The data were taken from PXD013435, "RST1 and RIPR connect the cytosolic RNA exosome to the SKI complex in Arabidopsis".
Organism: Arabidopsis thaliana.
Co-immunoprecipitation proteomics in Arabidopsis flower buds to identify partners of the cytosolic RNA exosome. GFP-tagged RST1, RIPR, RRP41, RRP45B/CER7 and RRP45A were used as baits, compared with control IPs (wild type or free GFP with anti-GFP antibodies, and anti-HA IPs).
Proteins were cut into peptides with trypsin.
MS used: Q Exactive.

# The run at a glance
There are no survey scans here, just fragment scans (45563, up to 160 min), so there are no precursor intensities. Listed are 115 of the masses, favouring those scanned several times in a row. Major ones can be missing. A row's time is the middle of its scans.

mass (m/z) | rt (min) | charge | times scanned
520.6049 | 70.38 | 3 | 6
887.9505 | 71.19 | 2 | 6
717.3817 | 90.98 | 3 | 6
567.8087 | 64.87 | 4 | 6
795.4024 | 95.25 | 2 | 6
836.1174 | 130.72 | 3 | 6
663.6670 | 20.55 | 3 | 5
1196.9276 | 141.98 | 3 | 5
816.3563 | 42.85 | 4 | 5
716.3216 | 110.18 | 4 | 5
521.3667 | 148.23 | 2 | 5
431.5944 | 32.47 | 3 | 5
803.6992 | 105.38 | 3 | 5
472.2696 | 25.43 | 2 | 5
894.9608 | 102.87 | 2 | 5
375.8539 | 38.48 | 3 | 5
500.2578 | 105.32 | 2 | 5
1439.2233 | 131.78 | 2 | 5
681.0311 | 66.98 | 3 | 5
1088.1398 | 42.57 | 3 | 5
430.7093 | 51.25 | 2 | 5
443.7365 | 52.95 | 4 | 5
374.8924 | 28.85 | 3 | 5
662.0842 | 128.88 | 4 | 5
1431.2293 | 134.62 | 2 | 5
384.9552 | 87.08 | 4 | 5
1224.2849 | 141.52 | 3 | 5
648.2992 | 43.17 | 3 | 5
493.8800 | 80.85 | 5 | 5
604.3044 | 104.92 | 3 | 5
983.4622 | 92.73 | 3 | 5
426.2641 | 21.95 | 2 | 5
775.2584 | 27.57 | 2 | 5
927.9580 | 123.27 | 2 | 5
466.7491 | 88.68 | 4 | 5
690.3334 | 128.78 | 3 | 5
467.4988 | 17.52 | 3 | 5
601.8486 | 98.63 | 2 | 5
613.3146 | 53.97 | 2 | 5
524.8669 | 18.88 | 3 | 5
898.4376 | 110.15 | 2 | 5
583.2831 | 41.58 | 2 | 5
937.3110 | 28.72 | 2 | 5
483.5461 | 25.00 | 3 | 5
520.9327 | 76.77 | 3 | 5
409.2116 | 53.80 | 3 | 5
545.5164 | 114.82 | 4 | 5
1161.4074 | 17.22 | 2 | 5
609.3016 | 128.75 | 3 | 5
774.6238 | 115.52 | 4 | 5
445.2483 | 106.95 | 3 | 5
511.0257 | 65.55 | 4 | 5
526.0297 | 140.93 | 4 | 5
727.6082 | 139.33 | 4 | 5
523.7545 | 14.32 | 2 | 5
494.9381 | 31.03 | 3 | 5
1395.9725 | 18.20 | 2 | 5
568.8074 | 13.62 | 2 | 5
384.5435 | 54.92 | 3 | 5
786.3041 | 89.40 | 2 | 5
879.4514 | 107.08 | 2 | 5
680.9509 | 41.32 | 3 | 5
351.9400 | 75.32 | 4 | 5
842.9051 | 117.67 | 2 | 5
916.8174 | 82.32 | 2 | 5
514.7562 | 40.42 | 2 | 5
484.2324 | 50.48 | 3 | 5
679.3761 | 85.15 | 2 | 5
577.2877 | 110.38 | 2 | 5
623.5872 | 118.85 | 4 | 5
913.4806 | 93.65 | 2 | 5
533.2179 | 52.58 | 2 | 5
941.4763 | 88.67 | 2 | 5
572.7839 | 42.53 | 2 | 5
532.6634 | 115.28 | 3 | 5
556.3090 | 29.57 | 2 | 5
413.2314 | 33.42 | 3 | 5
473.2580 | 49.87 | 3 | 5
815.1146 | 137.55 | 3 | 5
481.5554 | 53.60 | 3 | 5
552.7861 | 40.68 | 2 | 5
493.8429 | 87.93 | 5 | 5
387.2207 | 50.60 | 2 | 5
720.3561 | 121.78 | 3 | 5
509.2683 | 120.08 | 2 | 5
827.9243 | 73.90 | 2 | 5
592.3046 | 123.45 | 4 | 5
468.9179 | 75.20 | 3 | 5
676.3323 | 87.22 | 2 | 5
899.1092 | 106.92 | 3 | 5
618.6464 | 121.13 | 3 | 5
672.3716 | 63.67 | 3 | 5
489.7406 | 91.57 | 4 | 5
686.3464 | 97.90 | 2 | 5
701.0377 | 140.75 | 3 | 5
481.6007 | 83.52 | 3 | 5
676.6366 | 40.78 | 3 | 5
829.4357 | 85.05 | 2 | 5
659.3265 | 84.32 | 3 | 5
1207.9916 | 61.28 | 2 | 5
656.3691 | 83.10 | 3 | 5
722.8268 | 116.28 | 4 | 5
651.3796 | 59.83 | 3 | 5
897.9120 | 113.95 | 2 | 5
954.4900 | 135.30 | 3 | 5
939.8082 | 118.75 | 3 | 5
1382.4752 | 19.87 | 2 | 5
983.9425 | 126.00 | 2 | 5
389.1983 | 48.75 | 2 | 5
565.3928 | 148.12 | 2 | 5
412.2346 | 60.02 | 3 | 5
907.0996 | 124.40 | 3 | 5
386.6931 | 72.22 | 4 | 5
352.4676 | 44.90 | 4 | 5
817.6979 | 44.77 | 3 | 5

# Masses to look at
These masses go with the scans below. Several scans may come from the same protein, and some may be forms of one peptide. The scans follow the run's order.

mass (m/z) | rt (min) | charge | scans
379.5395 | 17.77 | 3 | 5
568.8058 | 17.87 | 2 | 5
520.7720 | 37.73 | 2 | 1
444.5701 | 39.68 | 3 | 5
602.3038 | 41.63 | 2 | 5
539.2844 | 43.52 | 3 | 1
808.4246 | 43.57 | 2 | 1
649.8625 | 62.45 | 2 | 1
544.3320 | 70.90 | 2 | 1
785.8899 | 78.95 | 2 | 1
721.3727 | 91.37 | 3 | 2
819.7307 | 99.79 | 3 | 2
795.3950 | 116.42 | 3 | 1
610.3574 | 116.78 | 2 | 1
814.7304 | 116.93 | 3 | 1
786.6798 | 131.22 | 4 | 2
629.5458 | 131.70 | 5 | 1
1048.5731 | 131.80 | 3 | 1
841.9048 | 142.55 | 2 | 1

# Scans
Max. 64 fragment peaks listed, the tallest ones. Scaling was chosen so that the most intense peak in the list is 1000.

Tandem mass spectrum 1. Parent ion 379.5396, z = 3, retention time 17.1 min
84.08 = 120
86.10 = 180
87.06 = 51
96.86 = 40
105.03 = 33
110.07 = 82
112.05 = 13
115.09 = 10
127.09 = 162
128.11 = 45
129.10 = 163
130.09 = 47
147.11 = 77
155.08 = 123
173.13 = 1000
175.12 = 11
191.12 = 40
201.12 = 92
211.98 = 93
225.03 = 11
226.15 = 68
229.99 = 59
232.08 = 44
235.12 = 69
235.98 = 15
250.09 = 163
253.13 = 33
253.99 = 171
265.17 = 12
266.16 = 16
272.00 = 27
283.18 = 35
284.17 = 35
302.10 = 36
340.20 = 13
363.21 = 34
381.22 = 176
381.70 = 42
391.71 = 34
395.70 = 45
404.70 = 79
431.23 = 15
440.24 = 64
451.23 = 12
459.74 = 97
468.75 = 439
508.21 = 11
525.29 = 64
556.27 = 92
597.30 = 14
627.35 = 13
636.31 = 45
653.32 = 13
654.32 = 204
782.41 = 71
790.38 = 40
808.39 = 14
Peptide: SLGPKGSEPHK
ID confidence: confident, 99%
From: Pyrophosphate-energized vacuolar membrane proton pump 1 (AVP1, P31414)
Peak assignments:
m/z 173.13: a2
m/z 468.75: y9^2+
m/z 654.32: y6
m/z 86.10: L/I immonium
m/z 381.22: y3
m/z 129.10: y1-H2O
m/z 127.09: int GP-CO
m/z 155.08: int GP
m/z 84.08: K-NH3 immonium
m/z 459.74: y9-H2O^2+
m/z 201.12: b2
m/z 110.07: H immonium
m/z 147.11: y1
m/z 782.41: y7
m/z 235.12: int PH
m/z 226.15: int PK
m/z 525.29: y10^2+
m/z 440.24: y8^2+
m/z 130.09: y1-NH3
m/z 636.31: y6-H2O
m/z 191.12: y3^2+
m/z 284.17: y2
m/z 283.18: int GPK
m/z 363.21: y3-H2O
m/z 391.71: y7^2+
m/z 266.16: y2-H2O
m/z 431.23: y8-H2O^2+
m/z 597.30: y5
m/z 627.35: b7
m/z 340.20: int GPKG

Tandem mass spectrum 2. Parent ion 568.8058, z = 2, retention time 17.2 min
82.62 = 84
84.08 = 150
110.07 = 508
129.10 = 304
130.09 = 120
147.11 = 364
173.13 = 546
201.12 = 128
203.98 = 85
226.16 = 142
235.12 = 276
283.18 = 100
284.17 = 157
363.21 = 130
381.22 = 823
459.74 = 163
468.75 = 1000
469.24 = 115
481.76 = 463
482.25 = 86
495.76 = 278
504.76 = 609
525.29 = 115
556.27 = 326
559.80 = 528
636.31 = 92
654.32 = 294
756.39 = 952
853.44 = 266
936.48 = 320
The same neutral mass as scan 1, in a different charge state and at about the same time. The peaks in common include scan 1's b2, y1, y2, y3, y6, y9^2+ and y10^2+.
Peptide: SLGPKGSEPHK
ID confidence: confident, 99%
From: Pyrophosphate-energized vacuolar membrane proton pump 1 (AVP1, P31414)
Peak assignments:
m/z 468.75: y9^2+
m/z 756.39: b8
m/z 381.22: y3
m/z 173.13: a2
m/z 559.80: prec-H2O^2+
m/z 110.07: H immonium
m/z 147.11: y1
m/z 129.10: y1-H2O
m/z 654.32: y6
m/z 495.76: b10^2+
m/z 235.12: int PH
m/z 853.44: b9
m/z 459.74: y9-H2O^2+
m/z 284.17: y2
m/z 84.08: K-NH3 immonium
m/z 226.16: int PK
m/z 363.21: y3-H2O
m/z 201.12: b2
m/z 130.09: y1-NH3
m/z 525.29: y10^2+
m/z 283.18: int GPK
m/z 636.31: y6-H2O

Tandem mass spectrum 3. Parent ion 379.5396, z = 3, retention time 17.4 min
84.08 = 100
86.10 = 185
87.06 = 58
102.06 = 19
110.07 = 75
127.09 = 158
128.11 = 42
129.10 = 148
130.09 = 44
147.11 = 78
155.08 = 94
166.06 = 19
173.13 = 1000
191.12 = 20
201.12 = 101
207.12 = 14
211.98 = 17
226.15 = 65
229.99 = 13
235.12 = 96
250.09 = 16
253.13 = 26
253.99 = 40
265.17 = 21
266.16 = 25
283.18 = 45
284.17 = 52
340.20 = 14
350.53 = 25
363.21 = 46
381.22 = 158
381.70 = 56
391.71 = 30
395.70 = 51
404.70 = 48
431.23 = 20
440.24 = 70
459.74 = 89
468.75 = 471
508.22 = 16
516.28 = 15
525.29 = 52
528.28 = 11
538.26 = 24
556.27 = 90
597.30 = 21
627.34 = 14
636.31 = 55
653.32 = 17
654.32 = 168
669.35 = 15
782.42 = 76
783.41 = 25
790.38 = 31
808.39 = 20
Same precursor as scan 1 and at about the same time. Recurring here: scan 1's y3^2+, y5, y6, y7, y7^2+, y8^2+, y9^2+ and y10^2+.
Peptide: SLGPKGSEPHK
ID confidence: confident, 99%
From: Pyrophosphate-energized vacuolar membrane proton pump 1 (AVP1, P31414)
Peak assignments:
m/z 173.13: a2
m/z 468.75: y9^2+
m/z 86.10: L/I immonium
m/z 654.32: y6
m/z 127.09: int GP-CO
m/z 381.22: y3
m/z 129.10: y1-H2O
m/z 201.12: b2
m/z 84.08: K-NH3 immonium
m/z 235.12: int PH
m/z 155.08: int GP
m/z 459.74: y9-H2O^2+
m/z 147.11: y1
m/z 782.42: y7
m/z 110.07: H immonium
m/z 440.24: y8^2+
m/z 226.15: int PK
m/z 636.31: y6-H2O
m/z 284.17: y2
m/z 525.29: y10^2+
m/z 363.21: y3-H2O
m/z 283.18: int GPK
m/z 130.09: y1-NH3
m/z 391.71: y7^2+
m/z 350.53: y10^3+
m/z 266.16: y2-H2O
m/z 597.30: y5
m/z 431.23: y8-H2O^2+
m/z 191.12: y3^2+
m/z 102.06: E immonium
m/z 516.28: y10-H2O^2+
m/z 207.12: int PH-CO
m/z 627.34: b7
m/z 340.20: int GPKG

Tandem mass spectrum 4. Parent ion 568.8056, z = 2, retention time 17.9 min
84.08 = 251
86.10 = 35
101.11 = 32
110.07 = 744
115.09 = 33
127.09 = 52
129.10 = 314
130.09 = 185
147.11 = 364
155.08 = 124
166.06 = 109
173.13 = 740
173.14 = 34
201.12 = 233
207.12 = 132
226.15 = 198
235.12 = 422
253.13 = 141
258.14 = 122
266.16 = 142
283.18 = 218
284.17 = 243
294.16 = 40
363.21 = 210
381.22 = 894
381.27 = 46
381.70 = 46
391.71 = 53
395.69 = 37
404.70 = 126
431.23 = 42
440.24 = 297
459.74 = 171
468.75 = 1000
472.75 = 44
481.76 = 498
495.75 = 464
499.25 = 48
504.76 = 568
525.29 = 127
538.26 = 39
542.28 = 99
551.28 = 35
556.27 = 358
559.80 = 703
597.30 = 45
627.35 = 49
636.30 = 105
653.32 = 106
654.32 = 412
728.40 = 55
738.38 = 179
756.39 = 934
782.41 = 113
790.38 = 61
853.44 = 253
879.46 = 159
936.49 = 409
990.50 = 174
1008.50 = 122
Same neutral mass as scan 1, at another charge. The peaks in common include scan 1's y3, y5, y6, y7, y7^2+, y8^2+, y9^2+ and y10^2+.
Peptide: SLGPKGSEPHK
ID confidence: confident, 99%
From: Pyrophosphate-energized vacuolar membrane proton pump 1 (AVP1, P31414)
Peak assignments:
m/z 468.75: y9^2+
m/z 756.39: b8
m/z 381.22: y3
m/z 110.07: H immonium
m/z 173.13: a2
m/z 559.80: prec-H2O^2+
m/z 495.75: b10^2+
m/z 235.12: int PH
m/z 654.32: y6
m/z 936.49: y9
m/z 147.11: y1
m/z 129.10: y1-H2O
m/z 440.24: y8^2+
m/z 853.44: b9
m/z 84.08: K-NH3 immonium
m/z 284.17: y2
m/z 201.12: b2
m/z 283.18: int GPK
m/z 363.21: y3-H2O
m/z 226.15: int PK
m/z 130.09: y1-NH3
m/z 738.38: b8-H2O
m/z 990.50: b10
m/z 459.74: y9-H2O^2+
m/z 879.46: y8
m/z 266.16: y2-H2O
m/z 207.12: int PH-CO
m/z 525.29: y10^2+
m/z 155.08: int GP
m/z 258.14: b3
m/z 782.41: y7
m/z 636.30: y6-H2O
m/z 391.71: y7^2+
m/z 127.09: int GP-CO
m/z 627.35: b7
m/z 499.25: int PKGSE
m/z 597.30: y5
m/z 431.23: y8-H2O^2+
m/z 86.10: L/I immonium
m/z 101.11: K immonium

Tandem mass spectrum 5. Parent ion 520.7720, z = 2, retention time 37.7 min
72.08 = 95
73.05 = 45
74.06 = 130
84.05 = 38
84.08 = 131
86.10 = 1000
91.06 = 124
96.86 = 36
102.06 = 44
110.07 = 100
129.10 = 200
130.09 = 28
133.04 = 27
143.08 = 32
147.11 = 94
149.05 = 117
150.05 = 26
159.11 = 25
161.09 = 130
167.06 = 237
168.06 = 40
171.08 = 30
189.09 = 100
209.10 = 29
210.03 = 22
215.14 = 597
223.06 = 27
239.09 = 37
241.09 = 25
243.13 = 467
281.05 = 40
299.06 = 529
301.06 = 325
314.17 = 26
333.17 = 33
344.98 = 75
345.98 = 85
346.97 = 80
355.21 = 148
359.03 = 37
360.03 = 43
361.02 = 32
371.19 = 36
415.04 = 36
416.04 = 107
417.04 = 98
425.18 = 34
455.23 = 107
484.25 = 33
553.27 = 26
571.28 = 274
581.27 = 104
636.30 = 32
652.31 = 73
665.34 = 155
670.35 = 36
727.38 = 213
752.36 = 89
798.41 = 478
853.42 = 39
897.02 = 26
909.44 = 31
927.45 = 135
Peptide: IEAGVSEHAK
ID confidence: confident, 99%
From: Pyrophosphate-energized vacuolar membrane proton pump 1 (AVP1, P31414)
Peak assignments:
m/z 86.10: L/I immonium
m/z 215.14: a2
m/z 798.41: y8
m/z 243.13: b2
m/z 571.28: y5
m/z 727.38: y7
m/z 129.10: y1-H2O
m/z 355.21: y3
m/z 927.45: y9
m/z 84.08: K-NH3 immonium
m/z 455.23: y9-H2O^2+
m/z 110.07: H immonium
m/z 72.08: V immonium
m/z 147.11: y1
m/z 102.06: E immonium
m/z 84.05: E-H2O immonium
m/z 371.19: b4
m/z 670.35: y6
m/z 425.18: int SEHA
m/z 484.25: y4
m/z 909.44: y9-H2O
m/z 209.10: int HA
m/z 130.09: y1-NH3
m/z 553.27: y5-H2O
m/z 314.17: b3

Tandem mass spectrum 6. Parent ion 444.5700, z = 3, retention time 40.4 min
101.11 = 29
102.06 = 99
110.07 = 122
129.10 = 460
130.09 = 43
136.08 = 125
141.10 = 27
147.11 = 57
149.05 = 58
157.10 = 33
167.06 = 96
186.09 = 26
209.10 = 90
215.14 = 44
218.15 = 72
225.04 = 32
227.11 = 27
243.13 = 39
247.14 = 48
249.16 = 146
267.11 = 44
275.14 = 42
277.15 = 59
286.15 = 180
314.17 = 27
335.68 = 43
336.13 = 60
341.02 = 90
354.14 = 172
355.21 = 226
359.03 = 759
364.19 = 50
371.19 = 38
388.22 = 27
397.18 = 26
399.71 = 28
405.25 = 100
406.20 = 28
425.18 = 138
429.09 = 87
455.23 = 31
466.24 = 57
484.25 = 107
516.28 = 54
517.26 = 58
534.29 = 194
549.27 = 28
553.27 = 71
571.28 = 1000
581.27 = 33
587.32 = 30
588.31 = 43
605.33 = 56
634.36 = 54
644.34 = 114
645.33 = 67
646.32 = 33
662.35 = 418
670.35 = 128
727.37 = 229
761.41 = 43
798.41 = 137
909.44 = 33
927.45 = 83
Against scan 5, this peptide measures about 291.16 Da heavier. The peaks in common include scan 5's y1, y3, y4, y5, y6, y7, y8 and y9. Shifted by that mass: scan 5's b2 to 534.29 (b4 here), b3 to 605.33 (b5 here), b4 to 662.35 (b6 here).
Peptide: KYIEAGVSEHAK
ID confidence: confident, 99%
From: Pyrophosphate-energized vacuolar membrane proton pump 1 (AVP1, P31414)
Peak assignments:
m/z 571.28: y5
m/z 129.10: y1-H2O
m/z 662.35: b6
m/z 727.37: y7
m/z 355.21: y3
m/z 534.29: b4
m/z 286.15: y5^2+
m/z 354.14: int SEH
m/z 249.16: int YI-CO
m/z 425.18: int SEHA
m/z 798.41: y8
m/z 670.35: y6
m/z 136.08: Y immonium
m/z 110.07: H immonium
m/z 644.34: b6-H2O
m/z 484.25: y4
m/z 405.25: b3
m/z 102.06: E immonium
m/z 209.10: int HA
m/z 927.45: y9
m/z 218.15: y2
m/z 553.27: y5-H2O
m/z 336.13: int SEH-H2O
m/z 277.15: int YI
m/z 517.26: b4-NH3
m/z 466.24: y4-H2O
m/z 147.11: y1
m/z 605.33: b5
m/z 634.36: a6
m/z 516.28: b4-H2O
m/z 364.19: y7^2+
m/z 215.14: int IE-CO
m/z 267.11: int EH
m/z 761.41: b7
m/z 335.68: y6^2+
m/z 130.09: y1-NH3
m/z 588.31: b5-NH3
m/z 275.14: b2-NH3
m/z 243.13: int IE
m/z 371.19: int IEAG
m/z 157.10: int GV
m/z 909.44: y9-H2O
m/z 455.23: y9-H2O^2+
m/z 587.32: b5-H2O
m/z 101.11: a1
m/z 399.71: y8^2+
m/z 549.27: b10-NH3^2+
m/z 406.20: int YIE
m/z 388.22: b3-NH3
m/z 314.17: int IEA

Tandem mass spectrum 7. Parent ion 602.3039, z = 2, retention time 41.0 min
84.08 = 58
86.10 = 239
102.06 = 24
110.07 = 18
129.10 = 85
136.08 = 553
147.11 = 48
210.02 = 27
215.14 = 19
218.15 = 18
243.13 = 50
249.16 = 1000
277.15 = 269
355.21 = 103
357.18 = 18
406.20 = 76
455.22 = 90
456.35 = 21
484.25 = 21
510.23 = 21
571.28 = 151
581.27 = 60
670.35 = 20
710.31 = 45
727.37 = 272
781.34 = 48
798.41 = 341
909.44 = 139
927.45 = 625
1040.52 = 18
Against scan 6, this peptide measures about 128.09 Da lighter. Shared peaks include scan 6's y2, y3, y4, y5, y6, y7, y8 and y9. Moved by the same mass: scan 6's b3 to 277.15 (b2 here), b4 to 406.20 (b3 here).
Peptide: YIEAGVSEHAK
ID confidence: confident, 99%
From: Pyrophosphate-energized vacuolar membrane proton pump 1 (AVP1, P31414)
Peak assignments:
m/z 249.16: a2
m/z 927.45: y9
m/z 136.08: Y immonium
m/z 798.41: y8
m/z 727.37: y7
m/z 277.15: b2
m/z 86.10: L/I immonium
m/z 571.28: y5
m/z 909.44: y9-H2O
m/z 355.21: y3
m/z 455.22: y9-H2O^2+
m/z 129.10: y1-H2O
m/z 406.20: b3
m/z 84.08: K-NH3 immonium
m/z 243.13: int IE
m/z 147.11: y1
m/z 102.06: E immonium
m/z 484.25: y4
m/z 670.35: y6
m/z 215.14: int IE-CO
m/z 110.07: H immonium
m/z 357.18: int EAGV
m/z 218.15: y2

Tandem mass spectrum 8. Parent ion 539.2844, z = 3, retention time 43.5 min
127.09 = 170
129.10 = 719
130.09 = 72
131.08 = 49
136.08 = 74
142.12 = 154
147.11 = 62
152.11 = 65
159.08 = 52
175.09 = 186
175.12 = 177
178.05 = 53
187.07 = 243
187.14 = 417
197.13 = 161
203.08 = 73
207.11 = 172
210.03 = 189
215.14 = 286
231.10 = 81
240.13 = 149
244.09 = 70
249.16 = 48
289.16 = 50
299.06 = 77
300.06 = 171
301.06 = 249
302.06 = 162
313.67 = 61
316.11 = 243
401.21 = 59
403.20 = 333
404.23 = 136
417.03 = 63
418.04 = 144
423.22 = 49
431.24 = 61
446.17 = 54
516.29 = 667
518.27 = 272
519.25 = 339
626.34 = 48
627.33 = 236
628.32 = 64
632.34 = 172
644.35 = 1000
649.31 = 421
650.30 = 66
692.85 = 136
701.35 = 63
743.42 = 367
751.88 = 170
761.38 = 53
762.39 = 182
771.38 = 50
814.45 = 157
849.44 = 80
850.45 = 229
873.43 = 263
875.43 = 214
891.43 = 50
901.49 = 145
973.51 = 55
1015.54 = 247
Peptide: LTEEKNSAVQLNNR
ID confidence: confident, 99%
From: Vesicle-associated protein 1-2 (PVA12, Q9SHC8)
Peak assignments:
m/z 644.35: y5
m/z 516.29: y4
m/z 187.14: a2
m/z 743.42: y6
m/z 403.20: y3
m/z 215.14: b2
m/z 873.43: b8
m/z 1015.54: y9
m/z 627.33: y5-NH3
m/z 175.12: y1
m/z 751.88: y13^2+
m/z 197.13: b2-H2O
m/z 814.45: y7
m/z 901.49: y8
m/z 692.85: y12-NH3^2+
m/z 231.10: int TE
m/z 628.32: y11-NH3^2+
m/z 701.35: y12^2+
m/z 159.08: int SA
m/z 289.16: y2
m/z 131.08: int SA-CO

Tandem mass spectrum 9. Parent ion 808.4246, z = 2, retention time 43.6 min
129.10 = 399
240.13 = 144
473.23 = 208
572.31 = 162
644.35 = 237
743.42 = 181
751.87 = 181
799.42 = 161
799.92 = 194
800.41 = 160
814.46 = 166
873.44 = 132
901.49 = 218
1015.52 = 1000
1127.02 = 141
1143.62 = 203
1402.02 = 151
The same neutral mass as scan 8, at another charge and at about the same time. The peaks in common include that scan's b8, y5, y6, y7, y8, y9 and y13^2+.
Peptide: LTEEKNSAVQLNNR
ID confidence: confident, 99%
From: Vesicle-associated protein 1-2 (PVA12, Q9SHC8)
Peak assignments:
m/z 1015.52: y9
m/z 644.35: y5
m/z 901.49: y8
m/z 473.23: b4
m/z 1143.62: y10
m/z 799.92: prec-NH3^2+
m/z 751.87: y13^2+
m/z 743.42: y6
m/z 814.46: y7
m/z 572.31: y10^2+
m/z 799.42: prec-H2O^2+
m/z 873.44: b8

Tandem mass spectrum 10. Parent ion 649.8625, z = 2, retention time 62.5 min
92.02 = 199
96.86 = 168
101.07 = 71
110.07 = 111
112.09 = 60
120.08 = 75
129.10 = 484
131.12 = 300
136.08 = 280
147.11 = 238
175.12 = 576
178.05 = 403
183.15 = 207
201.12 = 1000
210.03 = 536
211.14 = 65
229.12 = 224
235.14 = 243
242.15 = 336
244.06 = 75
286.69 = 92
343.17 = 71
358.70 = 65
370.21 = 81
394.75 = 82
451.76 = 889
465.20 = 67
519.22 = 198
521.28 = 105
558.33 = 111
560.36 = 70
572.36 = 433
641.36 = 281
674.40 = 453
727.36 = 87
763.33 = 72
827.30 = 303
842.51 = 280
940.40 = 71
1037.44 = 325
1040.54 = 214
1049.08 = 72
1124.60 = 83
Peptide: LQQELDQLRR
ID confidence: fairly confident, 90%
From: Vesicle-associated protein 1-2 (PVA12, Q9SHC8)
Peak assignments:
m/z 175.12: y1
m/z 572.36: y4
m/z 242.15: b2
m/z 641.36: prec-NH3^2+
m/z 1040.54: y8-NH3
m/z 727.36: b6
m/z 1124.60: b9
m/z 370.21: b3
m/z 101.07: Q immonium
m/z 112.09: R-NH3 immonium

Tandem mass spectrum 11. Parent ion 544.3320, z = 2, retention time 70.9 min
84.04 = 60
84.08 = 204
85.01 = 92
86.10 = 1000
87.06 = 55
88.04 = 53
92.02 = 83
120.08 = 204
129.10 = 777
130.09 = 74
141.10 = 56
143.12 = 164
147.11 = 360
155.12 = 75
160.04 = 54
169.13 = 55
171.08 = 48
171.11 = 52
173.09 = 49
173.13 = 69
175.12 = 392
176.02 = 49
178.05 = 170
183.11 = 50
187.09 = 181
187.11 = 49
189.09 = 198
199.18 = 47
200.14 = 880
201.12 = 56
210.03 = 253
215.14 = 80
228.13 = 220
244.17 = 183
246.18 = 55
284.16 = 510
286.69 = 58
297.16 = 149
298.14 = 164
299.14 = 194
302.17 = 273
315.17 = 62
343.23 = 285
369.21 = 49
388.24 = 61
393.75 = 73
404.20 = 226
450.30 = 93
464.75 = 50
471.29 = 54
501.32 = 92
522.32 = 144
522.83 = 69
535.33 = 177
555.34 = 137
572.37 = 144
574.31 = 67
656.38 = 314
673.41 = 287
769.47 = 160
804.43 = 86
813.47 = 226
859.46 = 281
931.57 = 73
Peptide: STLLTAIGRR
ID confidence: confident, 99%
From: ABC transporter F family member 1 (ABCF1, Q9FJH6)
Peak assignments:
m/z 86.10: L/I immonium
m/z 284.16: b3-H2O
m/z 175.12: y1
m/z 656.38: y6-NH3
m/z 673.41: y6
m/z 302.17: b3
m/z 189.09: b2
m/z 535.33: prec-H2O^2+
m/z 769.47: y7-NH3
m/z 572.37: y5
m/z 555.34: y5-NH3
m/z 450.30: y8^2+
m/z 501.32: y4
m/z 393.75: y7^2+
m/z 388.24: y3
m/z 286.69: y5^2+
m/z 171.08: b2-H2O

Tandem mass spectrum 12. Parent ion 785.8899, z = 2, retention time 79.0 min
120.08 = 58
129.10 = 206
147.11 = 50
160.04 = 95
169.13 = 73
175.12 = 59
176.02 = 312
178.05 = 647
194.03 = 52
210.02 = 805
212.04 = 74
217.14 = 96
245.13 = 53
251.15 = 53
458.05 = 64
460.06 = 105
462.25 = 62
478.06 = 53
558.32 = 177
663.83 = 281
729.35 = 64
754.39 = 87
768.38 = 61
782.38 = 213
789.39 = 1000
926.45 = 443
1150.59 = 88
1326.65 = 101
Peptide: LMTGELHPTEGMVR
ID confidence: fairly confident, 90%
From: ABC transporter F family member 1 (ABCF1, Q9FJH6)
Peak assignments:
m/z 789.39: y7
m/z 926.45: y8
m/z 663.83: y12^2+
m/z 782.38: b7
m/z 1326.65: y12
m/z 217.14: a2
m/z 754.39: a7
m/z 729.35: y13^2+
m/z 462.25: y4
m/z 175.12: y1
m/z 251.15: int LH
m/z 245.13: b2

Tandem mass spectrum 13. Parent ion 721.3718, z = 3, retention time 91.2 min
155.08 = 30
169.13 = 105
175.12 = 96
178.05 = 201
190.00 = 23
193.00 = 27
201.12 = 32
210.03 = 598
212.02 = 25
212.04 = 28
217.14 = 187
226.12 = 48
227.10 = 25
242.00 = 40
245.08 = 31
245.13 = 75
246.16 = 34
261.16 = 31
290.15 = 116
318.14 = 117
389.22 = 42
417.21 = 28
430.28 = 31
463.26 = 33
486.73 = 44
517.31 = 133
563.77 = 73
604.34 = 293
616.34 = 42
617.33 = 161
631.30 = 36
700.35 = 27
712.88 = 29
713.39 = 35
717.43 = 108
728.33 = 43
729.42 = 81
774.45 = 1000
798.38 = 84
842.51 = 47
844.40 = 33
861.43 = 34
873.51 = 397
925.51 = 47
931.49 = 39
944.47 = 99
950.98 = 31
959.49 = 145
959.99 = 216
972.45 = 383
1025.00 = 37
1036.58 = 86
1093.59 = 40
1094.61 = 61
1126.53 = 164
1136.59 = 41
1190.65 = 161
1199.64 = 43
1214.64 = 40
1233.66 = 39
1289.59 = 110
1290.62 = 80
Peptide: IMAERENQPGYVGLSSAIAR
ID confidence: confident, 99%
From: Bidirectional sugar transporter SWEET7 (SWEET7, Q8LBF7)
Peak assignments:
m/z 774.45: y8
m/z 873.51: y9
m/z 972.45: b8
m/z 604.34: y6
m/z 959.99: y18^2+ iso1
m/z 217.14: a2
m/z 1126.53: b10
m/z 1190.65: y12
m/z 959.49: y18^2+
m/z 517.31: y5
m/z 318.14: int PGY
m/z 1289.59: b11
m/z 717.43: y7
m/z 175.12: y1
m/z 1036.58: y10
m/z 245.13: b2
m/z 563.77: b10^2+
m/z 226.12: int QP
m/z 486.73: b8^2+
m/z 1093.59: y11
m/z 1025.00: y19^2+
m/z 246.16: y2
m/z 844.40: b7
m/z 201.12: int LS
m/z 950.98: y18-NH3^2+
m/z 430.28: y4
m/z 155.08: int PG
m/z 417.21: int PGYV
Likely also present: EVDEQILNIQNK, 2+, precursor 721.88. Ions: y2 261.16, y3 389.22, y5 616.34, y6 729.42, y7 842.51, y10 1214.64

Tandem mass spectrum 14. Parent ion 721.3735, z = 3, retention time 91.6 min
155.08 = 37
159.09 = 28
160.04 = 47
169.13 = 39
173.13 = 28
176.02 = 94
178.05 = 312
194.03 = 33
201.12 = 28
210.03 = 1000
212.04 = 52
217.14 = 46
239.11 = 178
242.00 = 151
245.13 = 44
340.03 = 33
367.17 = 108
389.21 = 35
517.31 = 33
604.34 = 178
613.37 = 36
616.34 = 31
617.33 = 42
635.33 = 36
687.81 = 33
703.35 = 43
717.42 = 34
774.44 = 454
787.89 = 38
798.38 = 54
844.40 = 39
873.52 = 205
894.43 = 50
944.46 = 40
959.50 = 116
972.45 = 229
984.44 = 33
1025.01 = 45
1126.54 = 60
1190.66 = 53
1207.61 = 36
Same precursor as scan 13 and at about the same time. Shared peaks include that scan's y5, y6, y7, y8, y9, y12, y18^2+ and y19^2+.
Peptide: IMAERENQPGYVGLSSAIAR
ID confidence: confident, 99%
From: Bidirectional sugar transporter SWEET7 (SWEET7, Q8LBF7)
Peak assignments:
m/z 774.44: y8
m/z 972.45: b8
m/z 873.52: y9
m/z 604.34: y6
m/z 959.50: y18^2+
m/z 1126.54: b10
m/z 1190.66: y12
m/z 217.14: a2
m/z 1025.01: y19^2+
m/z 245.13: b2
m/z 944.46: a8
m/z 844.40: b7
m/z 717.42: y7
m/z 517.31: y5

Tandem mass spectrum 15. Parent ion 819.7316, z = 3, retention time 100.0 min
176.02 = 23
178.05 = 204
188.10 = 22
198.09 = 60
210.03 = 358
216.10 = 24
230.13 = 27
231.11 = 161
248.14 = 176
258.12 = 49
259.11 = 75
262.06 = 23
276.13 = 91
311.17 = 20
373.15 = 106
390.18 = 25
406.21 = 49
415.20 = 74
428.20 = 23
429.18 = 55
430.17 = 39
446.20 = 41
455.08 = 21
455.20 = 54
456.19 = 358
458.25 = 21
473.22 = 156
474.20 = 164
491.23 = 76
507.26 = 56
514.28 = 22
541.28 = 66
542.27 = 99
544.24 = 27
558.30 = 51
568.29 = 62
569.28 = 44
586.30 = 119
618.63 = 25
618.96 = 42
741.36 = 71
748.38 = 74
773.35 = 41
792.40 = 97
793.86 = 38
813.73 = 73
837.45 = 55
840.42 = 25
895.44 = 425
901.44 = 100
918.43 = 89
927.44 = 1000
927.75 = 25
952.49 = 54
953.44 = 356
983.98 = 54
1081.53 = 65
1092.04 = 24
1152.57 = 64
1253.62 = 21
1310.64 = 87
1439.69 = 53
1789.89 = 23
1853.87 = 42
Peptide: QFNTIPGLM(+15.99)EGTAKPDYATC(+57.02)VK
ID confidence: confident, 99%
From: Pyrophosphate-energized vacuolar membrane proton pump 1 (AVP1, P31414)
Peak assignments:
m/z 927.44: y17^2+
m/z 895.44: y17-CH4SO^2+
m/z 953.44: y8
m/z 248.14: a2
m/z 474.20: b4-NH3
m/z 473.22: b4-H2O
m/z 586.30: b5-H2O
m/z 373.15: b3-NH3
m/z 792.40: b15-H2O^2+
m/z 276.13: b2
m/z 918.43: y17-H2O^2+
m/z 1310.64: y12
m/z 491.23: b4
m/z 259.11: b2-NH3
m/z 415.20: int PGLM(+15.99)
m/z 813.73: prec-H2O^3+
m/z 741.36: y6
m/z 541.28: y9^2+
m/z 1081.53: y9
m/z 1152.57: y10
m/z 198.09: int NT-H2O
m/z 507.26: y4
m/z 983.98: y18^2+
m/z 1439.69: y13
m/z 258.12: b2-H2O
m/z 406.21: y3
m/z 1853.87: y17
m/z 793.86: y14^2+
m/z 544.24: int PGLM(+15.99)E
m/z 390.18: b3
m/z 216.10: int NT
m/z 1789.89: y17-CH4SO
m/z 188.10: int NT-CO
m/z 1253.62: y11

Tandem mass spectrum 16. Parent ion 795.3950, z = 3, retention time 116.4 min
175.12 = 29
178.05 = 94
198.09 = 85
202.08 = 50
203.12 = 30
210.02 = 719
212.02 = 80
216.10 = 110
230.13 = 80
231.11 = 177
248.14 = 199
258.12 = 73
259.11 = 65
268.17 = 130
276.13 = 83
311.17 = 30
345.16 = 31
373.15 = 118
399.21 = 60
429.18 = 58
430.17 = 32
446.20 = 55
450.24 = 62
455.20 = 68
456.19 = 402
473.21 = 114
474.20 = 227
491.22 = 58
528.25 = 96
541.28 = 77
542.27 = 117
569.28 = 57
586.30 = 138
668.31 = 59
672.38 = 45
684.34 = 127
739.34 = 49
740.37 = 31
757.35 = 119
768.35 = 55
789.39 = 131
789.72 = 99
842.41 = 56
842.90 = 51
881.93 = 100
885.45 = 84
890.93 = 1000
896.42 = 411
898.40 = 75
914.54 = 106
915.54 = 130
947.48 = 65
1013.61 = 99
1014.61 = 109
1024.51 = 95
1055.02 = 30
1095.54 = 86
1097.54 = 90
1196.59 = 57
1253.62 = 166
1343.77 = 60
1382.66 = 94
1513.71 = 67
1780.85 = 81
Relative to scan 15, this peptide measures about 73.01 Da lighter. Shared peaks include that scan's b2 and b4. Shifted by that mass, divided by the ion's charge: that scan's y14^2+ to 757.35, y17 to 1780.85, y17^2+ to 890.93, y18^2+ to 947.48.
Peptide: QFNTIPGLMEGTAKPDYATCVK
ID confidence: confident, 99%
From: Pyrophosphate-energized vacuolar membrane proton pump 1 (AVP1, P31414)
Peak assignments:
m/z 890.93: y17^2+
m/z 896.42: y8
m/z 474.20: b4-NH3
m/z 248.14: a2
m/z 1253.62: y12
m/z 586.30: b5-H2O
m/z 789.39: prec-H2O^3+
m/z 268.17: int IPG
m/z 684.34: y6
m/z 757.35: y14^2+
m/z 373.15: b3-NH3
m/z 473.21: b4-H2O
m/z 216.10: int NT
m/z 881.93: y17-H2O^2+
m/z 789.72: prec-NH3^3+
m/z 528.25: int PGLME
m/z 1024.51: y9
m/z 1382.66: y13
m/z 1095.54: y10
m/z 198.09: int NT-H2O
m/z 276.13: b2
m/z 1780.85: y17
m/z 258.12: b2-H2O
m/z 1513.71: y14
m/z 947.48: y18^2+
m/z 259.11: b2-NH3
m/z 450.24: y4
m/z 399.21: int PGLM
m/z 491.22: b4
m/z 1196.59: y11
m/z 842.41: y16^2+
m/z 740.37: b7-H2O
m/z 1055.02: y20^2+

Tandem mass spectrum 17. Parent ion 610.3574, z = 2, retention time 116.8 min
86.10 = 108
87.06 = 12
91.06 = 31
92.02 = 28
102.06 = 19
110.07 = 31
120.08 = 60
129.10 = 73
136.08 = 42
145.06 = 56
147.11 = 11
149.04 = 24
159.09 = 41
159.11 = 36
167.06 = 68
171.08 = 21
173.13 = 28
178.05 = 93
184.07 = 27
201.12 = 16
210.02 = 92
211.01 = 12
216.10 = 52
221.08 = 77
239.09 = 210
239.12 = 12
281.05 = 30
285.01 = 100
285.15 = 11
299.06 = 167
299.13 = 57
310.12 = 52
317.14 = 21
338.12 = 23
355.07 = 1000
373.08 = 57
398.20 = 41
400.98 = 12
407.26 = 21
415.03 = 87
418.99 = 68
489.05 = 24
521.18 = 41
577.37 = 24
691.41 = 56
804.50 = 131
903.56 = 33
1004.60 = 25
Peptide: SGATVINGLFLK
ID confidence: confident, 99%
From: Geranylgeranyl diphosphate reductase, chloroplastic (CHLP, Q9CA67)
Peak assignments:
m/z 804.50: y7
m/z 86.10: L/I immonium
m/z 129.10: y1-H2O
m/z 120.08: F immonium
m/z 299.13: b4-H2O
m/z 145.06: b2
m/z 691.41: y6
m/z 216.10: b3
m/z 398.20: b5-H2O
m/z 903.56: y8
m/z 577.37: y5
m/z 317.14: b4
m/z 407.26: y3
m/z 87.06: N immonium
m/z 147.11: y1
m/z 285.15: int ING

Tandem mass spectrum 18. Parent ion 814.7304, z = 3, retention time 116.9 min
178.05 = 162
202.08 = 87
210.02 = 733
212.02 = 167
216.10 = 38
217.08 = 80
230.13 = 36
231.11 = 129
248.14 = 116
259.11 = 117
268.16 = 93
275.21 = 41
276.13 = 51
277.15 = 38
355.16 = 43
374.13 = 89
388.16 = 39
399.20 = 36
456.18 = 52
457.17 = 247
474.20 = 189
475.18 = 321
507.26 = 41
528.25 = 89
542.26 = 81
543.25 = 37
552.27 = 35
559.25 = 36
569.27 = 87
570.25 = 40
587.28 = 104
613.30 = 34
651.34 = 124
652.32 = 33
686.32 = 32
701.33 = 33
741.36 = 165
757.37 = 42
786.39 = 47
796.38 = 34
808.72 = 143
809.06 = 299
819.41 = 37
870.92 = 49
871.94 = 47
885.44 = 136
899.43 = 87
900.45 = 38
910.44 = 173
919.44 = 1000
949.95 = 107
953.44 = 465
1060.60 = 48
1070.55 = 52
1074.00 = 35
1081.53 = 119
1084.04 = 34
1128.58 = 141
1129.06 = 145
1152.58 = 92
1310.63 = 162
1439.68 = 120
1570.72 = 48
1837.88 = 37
Compared with scan 15, this peptide measures about 15.00 Da lighter. The peaks in common include scan 15's b2, y4, y6, y8, y9, y10, y12 and y13.
Peptide: QFN(+0.98)TIPGLMEGTAKPDYATC(+57.02)VK
ID confidence: confident, 98%
From: Pyrophosphate-energized vacuolar membrane proton pump 1 (AVP1, P31414)
Peak assignments:
m/z 919.44: y17^2+
m/z 953.44: y8
m/z 475.18: b4-NH3
m/z 809.06: prec-NH3^3+
m/z 474.20: b4-H2O
m/z 910.44: y17-H2O^2+
m/z 741.36: y6
m/z 1310.63: y12
m/z 808.72: prec-H2O^3+
m/z 1439.68: y13
m/z 1081.53: y9
m/z 259.11: b2-NH3
m/z 248.14: a2
m/z 587.28: b5-H2O
m/z 268.16: int IPG
m/z 1152.58: y10
m/z 374.13: b3-NH3
m/z 528.25: int PGLME
m/z 217.08: int N(+0.98)T
m/z 276.13: b2
m/z 870.92: y16^2+
m/z 1570.72: y14
m/z 507.26: y4
m/z 1837.88: y17
m/z 399.20: int PGLM

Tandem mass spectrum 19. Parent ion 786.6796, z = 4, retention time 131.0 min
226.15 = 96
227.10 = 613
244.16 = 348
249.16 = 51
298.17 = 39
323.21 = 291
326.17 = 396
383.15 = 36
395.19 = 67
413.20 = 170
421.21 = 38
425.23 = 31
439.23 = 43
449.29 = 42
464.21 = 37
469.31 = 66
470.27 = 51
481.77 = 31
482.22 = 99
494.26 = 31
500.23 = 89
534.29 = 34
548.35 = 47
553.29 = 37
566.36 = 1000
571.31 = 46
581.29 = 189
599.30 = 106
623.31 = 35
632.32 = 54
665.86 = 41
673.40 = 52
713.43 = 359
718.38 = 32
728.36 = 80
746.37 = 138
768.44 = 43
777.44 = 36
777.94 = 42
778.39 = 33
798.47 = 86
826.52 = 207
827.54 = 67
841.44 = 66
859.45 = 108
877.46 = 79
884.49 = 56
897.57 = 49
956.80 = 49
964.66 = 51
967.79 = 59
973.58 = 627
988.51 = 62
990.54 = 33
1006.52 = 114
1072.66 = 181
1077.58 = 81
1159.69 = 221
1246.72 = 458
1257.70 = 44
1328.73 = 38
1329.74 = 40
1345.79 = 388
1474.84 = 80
Peptide: GSEPHKAAVIGDTIGDPLKDTSGPSLNILIK
ID confidence: fairly confident, 90%
From: Pyrophosphate-energized vacuolar membrane proton pump 1 (AVP1, P31414)
Peak assignments:
m/z 798.47: y15^2+
m/z 1077.58: y21^2+
m/z 877.46: b9
m/z 884.49: y17^2+
m/z 632.32: b13^2+
m/z 897.57: y8
m/z 1257.70: y12
m/z 439.23: b9^2+
m/z 449.29: y8^2+
m/z 623.31: b13-H2O^2+
m/z 990.54: b10
m/z 778.39: b8

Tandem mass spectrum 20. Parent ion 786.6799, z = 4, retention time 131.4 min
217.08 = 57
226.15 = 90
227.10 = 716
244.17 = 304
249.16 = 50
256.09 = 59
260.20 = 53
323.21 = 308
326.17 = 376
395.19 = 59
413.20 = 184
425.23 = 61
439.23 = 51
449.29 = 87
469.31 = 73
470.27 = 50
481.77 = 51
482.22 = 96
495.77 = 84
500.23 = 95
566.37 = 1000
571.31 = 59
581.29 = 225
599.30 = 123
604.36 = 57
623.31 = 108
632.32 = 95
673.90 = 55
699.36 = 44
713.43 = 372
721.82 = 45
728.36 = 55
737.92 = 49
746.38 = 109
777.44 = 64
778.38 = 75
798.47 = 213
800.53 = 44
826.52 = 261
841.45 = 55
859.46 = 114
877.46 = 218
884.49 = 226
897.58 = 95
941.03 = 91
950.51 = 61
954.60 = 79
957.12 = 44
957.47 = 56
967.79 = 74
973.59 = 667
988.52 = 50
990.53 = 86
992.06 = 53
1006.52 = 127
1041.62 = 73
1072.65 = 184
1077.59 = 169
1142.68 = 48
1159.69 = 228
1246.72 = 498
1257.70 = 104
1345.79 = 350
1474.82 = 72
The same precursor as scan 19 and at about the same time. Recurring here: that scan's b10, b13^2+, y8, y8^2+, y12, y15^2+, y17^2+ and y21^2+.
Peptide: GSEPHKAAVIGDTIGDPLKDTSGPSLNILIK
ID confidence: fairly confident, 90%
From: Pyrophosphate-energized vacuolar membrane proton pump 1 (AVP1, P31414)
Peak assignments:
m/z 326.17: int DPL
m/z 884.49: y17^2+
m/z 877.46: b9
m/z 798.47: y15^2+
m/z 1077.59: y21^2+
m/z 623.31: b13-H2O^2+
m/z 1257.70: y12
m/z 632.32: b13^2+
m/z 897.58: y8
m/z 941.03: y18^2+
m/z 449.29: y8^2+
m/z 990.53: b10
m/z 495.77: b10^2+
m/z 954.60: y9
m/z 778.38: b8
m/z 1041.62: y10
m/z 256.09: b3-H2O
m/z 604.36: int PHKAAV
m/z 260.20: y2
m/z 439.23: b9^2+
m/z 1142.68: y11
m/z 800.53: y7

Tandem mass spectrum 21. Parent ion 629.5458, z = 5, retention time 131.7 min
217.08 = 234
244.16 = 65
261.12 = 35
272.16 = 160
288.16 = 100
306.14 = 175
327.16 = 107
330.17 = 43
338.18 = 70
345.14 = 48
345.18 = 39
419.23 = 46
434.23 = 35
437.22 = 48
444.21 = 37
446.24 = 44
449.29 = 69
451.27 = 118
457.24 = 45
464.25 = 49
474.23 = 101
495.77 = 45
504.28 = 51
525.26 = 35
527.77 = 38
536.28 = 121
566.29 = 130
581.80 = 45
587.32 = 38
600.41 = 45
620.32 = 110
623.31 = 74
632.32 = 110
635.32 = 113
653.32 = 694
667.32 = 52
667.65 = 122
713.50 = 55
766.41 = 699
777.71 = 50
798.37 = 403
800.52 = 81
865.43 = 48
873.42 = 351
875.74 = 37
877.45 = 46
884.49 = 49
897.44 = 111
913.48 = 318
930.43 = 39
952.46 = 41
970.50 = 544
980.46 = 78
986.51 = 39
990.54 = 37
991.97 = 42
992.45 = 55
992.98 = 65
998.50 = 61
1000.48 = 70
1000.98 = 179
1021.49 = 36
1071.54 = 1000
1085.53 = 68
The same neutral mass as scan 20, at another charge and at about the same time. Shared peaks include that scan's b9, b10, b10^2+, b13^2+, y7, y8^2+ and y17^2+.
Peptide: GSEPHKAAVIGDTIGDPLKDTSGPSLNILIK
ID confidence: fairly confident, 90%
From: Pyrophosphate-energized vacuolar membrane proton pump 1 (AVP1, P31414)
Peak assignments:
m/z 632.32: b13^2+
m/z 800.52: y7
m/z 623.31: b13-H2O^2+
m/z 449.29: y8^2+
m/z 713.50: y6
m/z 884.49: y17^2+
m/z 877.45: b9
m/z 581.80: b12^2+
m/z 600.41: y5
m/z 495.77: b10^2+
m/z 345.18: b7-H2O^2+
m/z 990.54: b10

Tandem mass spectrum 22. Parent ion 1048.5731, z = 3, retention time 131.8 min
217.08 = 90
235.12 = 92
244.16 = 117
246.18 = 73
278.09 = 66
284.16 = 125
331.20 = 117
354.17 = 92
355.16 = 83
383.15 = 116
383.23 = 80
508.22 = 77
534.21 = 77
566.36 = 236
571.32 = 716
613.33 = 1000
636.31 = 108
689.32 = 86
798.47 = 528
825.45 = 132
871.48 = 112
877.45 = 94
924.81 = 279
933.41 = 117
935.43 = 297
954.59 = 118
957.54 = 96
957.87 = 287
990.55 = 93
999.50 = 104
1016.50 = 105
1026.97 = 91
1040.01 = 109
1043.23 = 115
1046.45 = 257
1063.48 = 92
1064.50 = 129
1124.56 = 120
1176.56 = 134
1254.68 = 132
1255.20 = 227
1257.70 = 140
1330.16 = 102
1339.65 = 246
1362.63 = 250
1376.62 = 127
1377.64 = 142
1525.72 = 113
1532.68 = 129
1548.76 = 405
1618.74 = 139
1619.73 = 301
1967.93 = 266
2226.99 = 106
Same neutral mass as scan 20, at another charge and at about the same time. Recurring here: that scan's b9, b10, y9, y12 and y15^2+.
Peptide: GSEPHKAAVIGDTIGDPLKDTSGPSLNILIK
ID confidence: fairly confident, 90%
From: Pyrophosphate-energized vacuolar membrane proton pump 1 (AVP1, P31414)
Peak assignments:
m/z 798.47: y15^2+
m/z 1548.76: b16
m/z 1257.70: y12
m/z 1254.68: y25^2+
m/z 954.59: y9
m/z 636.31: b6
m/z 877.45: b9
m/z 990.55: b10
m/z 354.17: b7^2+
m/z 508.22: b5

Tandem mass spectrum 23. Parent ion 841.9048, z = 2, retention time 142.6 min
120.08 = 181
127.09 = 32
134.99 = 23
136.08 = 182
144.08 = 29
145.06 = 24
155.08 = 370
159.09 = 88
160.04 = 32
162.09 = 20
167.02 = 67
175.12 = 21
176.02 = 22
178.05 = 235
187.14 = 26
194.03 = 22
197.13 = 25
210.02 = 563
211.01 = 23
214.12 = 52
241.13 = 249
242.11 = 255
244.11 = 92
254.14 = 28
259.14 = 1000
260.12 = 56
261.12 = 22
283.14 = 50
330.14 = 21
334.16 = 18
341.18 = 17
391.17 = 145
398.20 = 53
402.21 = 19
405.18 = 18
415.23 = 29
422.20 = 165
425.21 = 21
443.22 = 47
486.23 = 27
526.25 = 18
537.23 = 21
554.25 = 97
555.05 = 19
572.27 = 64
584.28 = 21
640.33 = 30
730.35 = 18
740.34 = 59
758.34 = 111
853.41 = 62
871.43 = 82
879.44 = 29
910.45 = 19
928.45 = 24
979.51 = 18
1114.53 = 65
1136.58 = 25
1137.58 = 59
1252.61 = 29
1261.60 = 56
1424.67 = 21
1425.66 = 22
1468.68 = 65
Peptide: no confident match

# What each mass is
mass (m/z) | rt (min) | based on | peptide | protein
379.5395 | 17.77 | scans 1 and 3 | SLGPKGSEPHK | AVP1
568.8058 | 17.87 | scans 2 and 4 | SLGPKGSEPHK | AVP1
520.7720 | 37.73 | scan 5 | IEAGVSEHAK | AVP1
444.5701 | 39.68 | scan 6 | KYIEAGVSEHAK | AVP1
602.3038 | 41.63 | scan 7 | YIEAGVSEHAK | AVP1
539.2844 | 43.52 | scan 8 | LTEEKNSAVQLNNR | PVA12
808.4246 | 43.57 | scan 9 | LTEEKNSAVQLNNR | PVA12
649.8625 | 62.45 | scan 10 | LQQELDQLRR | PVA12
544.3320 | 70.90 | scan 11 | STLLTAIGRR | ABCF1
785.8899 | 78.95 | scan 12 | LMTGELHPTEGMVR | ABCF1
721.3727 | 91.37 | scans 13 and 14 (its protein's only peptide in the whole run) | IMAERENQPGYVGLSSAIAR | SWEET7 (rests on one peptide)
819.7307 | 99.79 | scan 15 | QFNTIPGLM(+15.99)EGTAKPDYATC(+57.02)VK | AVP1
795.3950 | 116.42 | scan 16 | QFNTIPGLMEGTAKPDYATCVK | AVP1
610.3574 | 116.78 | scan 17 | SGATVINGLFLK | CHLP
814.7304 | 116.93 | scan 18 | QFN(+0.98)TIPGLMEGTAKPDYATC(+57.02)VK | AVP1
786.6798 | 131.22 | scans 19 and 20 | GSEPHKAAVIGDTIGDPLKDTSGPSLNILIK | AVP1
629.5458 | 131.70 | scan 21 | GSEPHKAAVIGDTIGDPLKDTSGPSLNILIK | AVP1
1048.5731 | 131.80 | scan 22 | GSEPHKAAVIGDTIGDPLKDTSGPSLNILIK | AVP1
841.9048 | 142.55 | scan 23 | no label | -

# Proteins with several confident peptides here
- Scans 1, 2, 3, 4, 5, 6, 7, 15, 16, 18, 19, 20, 21 and 22: 6 peptides of Pyrophosphate-energized vacuolar membrane proton pump 1 (AVP1, P31414). These scans cover residues 615-636 and 699-746 of its 770 residues.
- Scans 8, 9 and 10: 2 peptides of Vesicle-associated protein 1-2 (PVA12, Q9SHC8). These scans cover residues 184-207 of its 239 residues.
- Scans 11 and 12: 2 peptides of ABC transporter F family member 1 (ABCF1, Q9FJH6). These scans cover residues 108-117 and 425-438 of its 595 residues.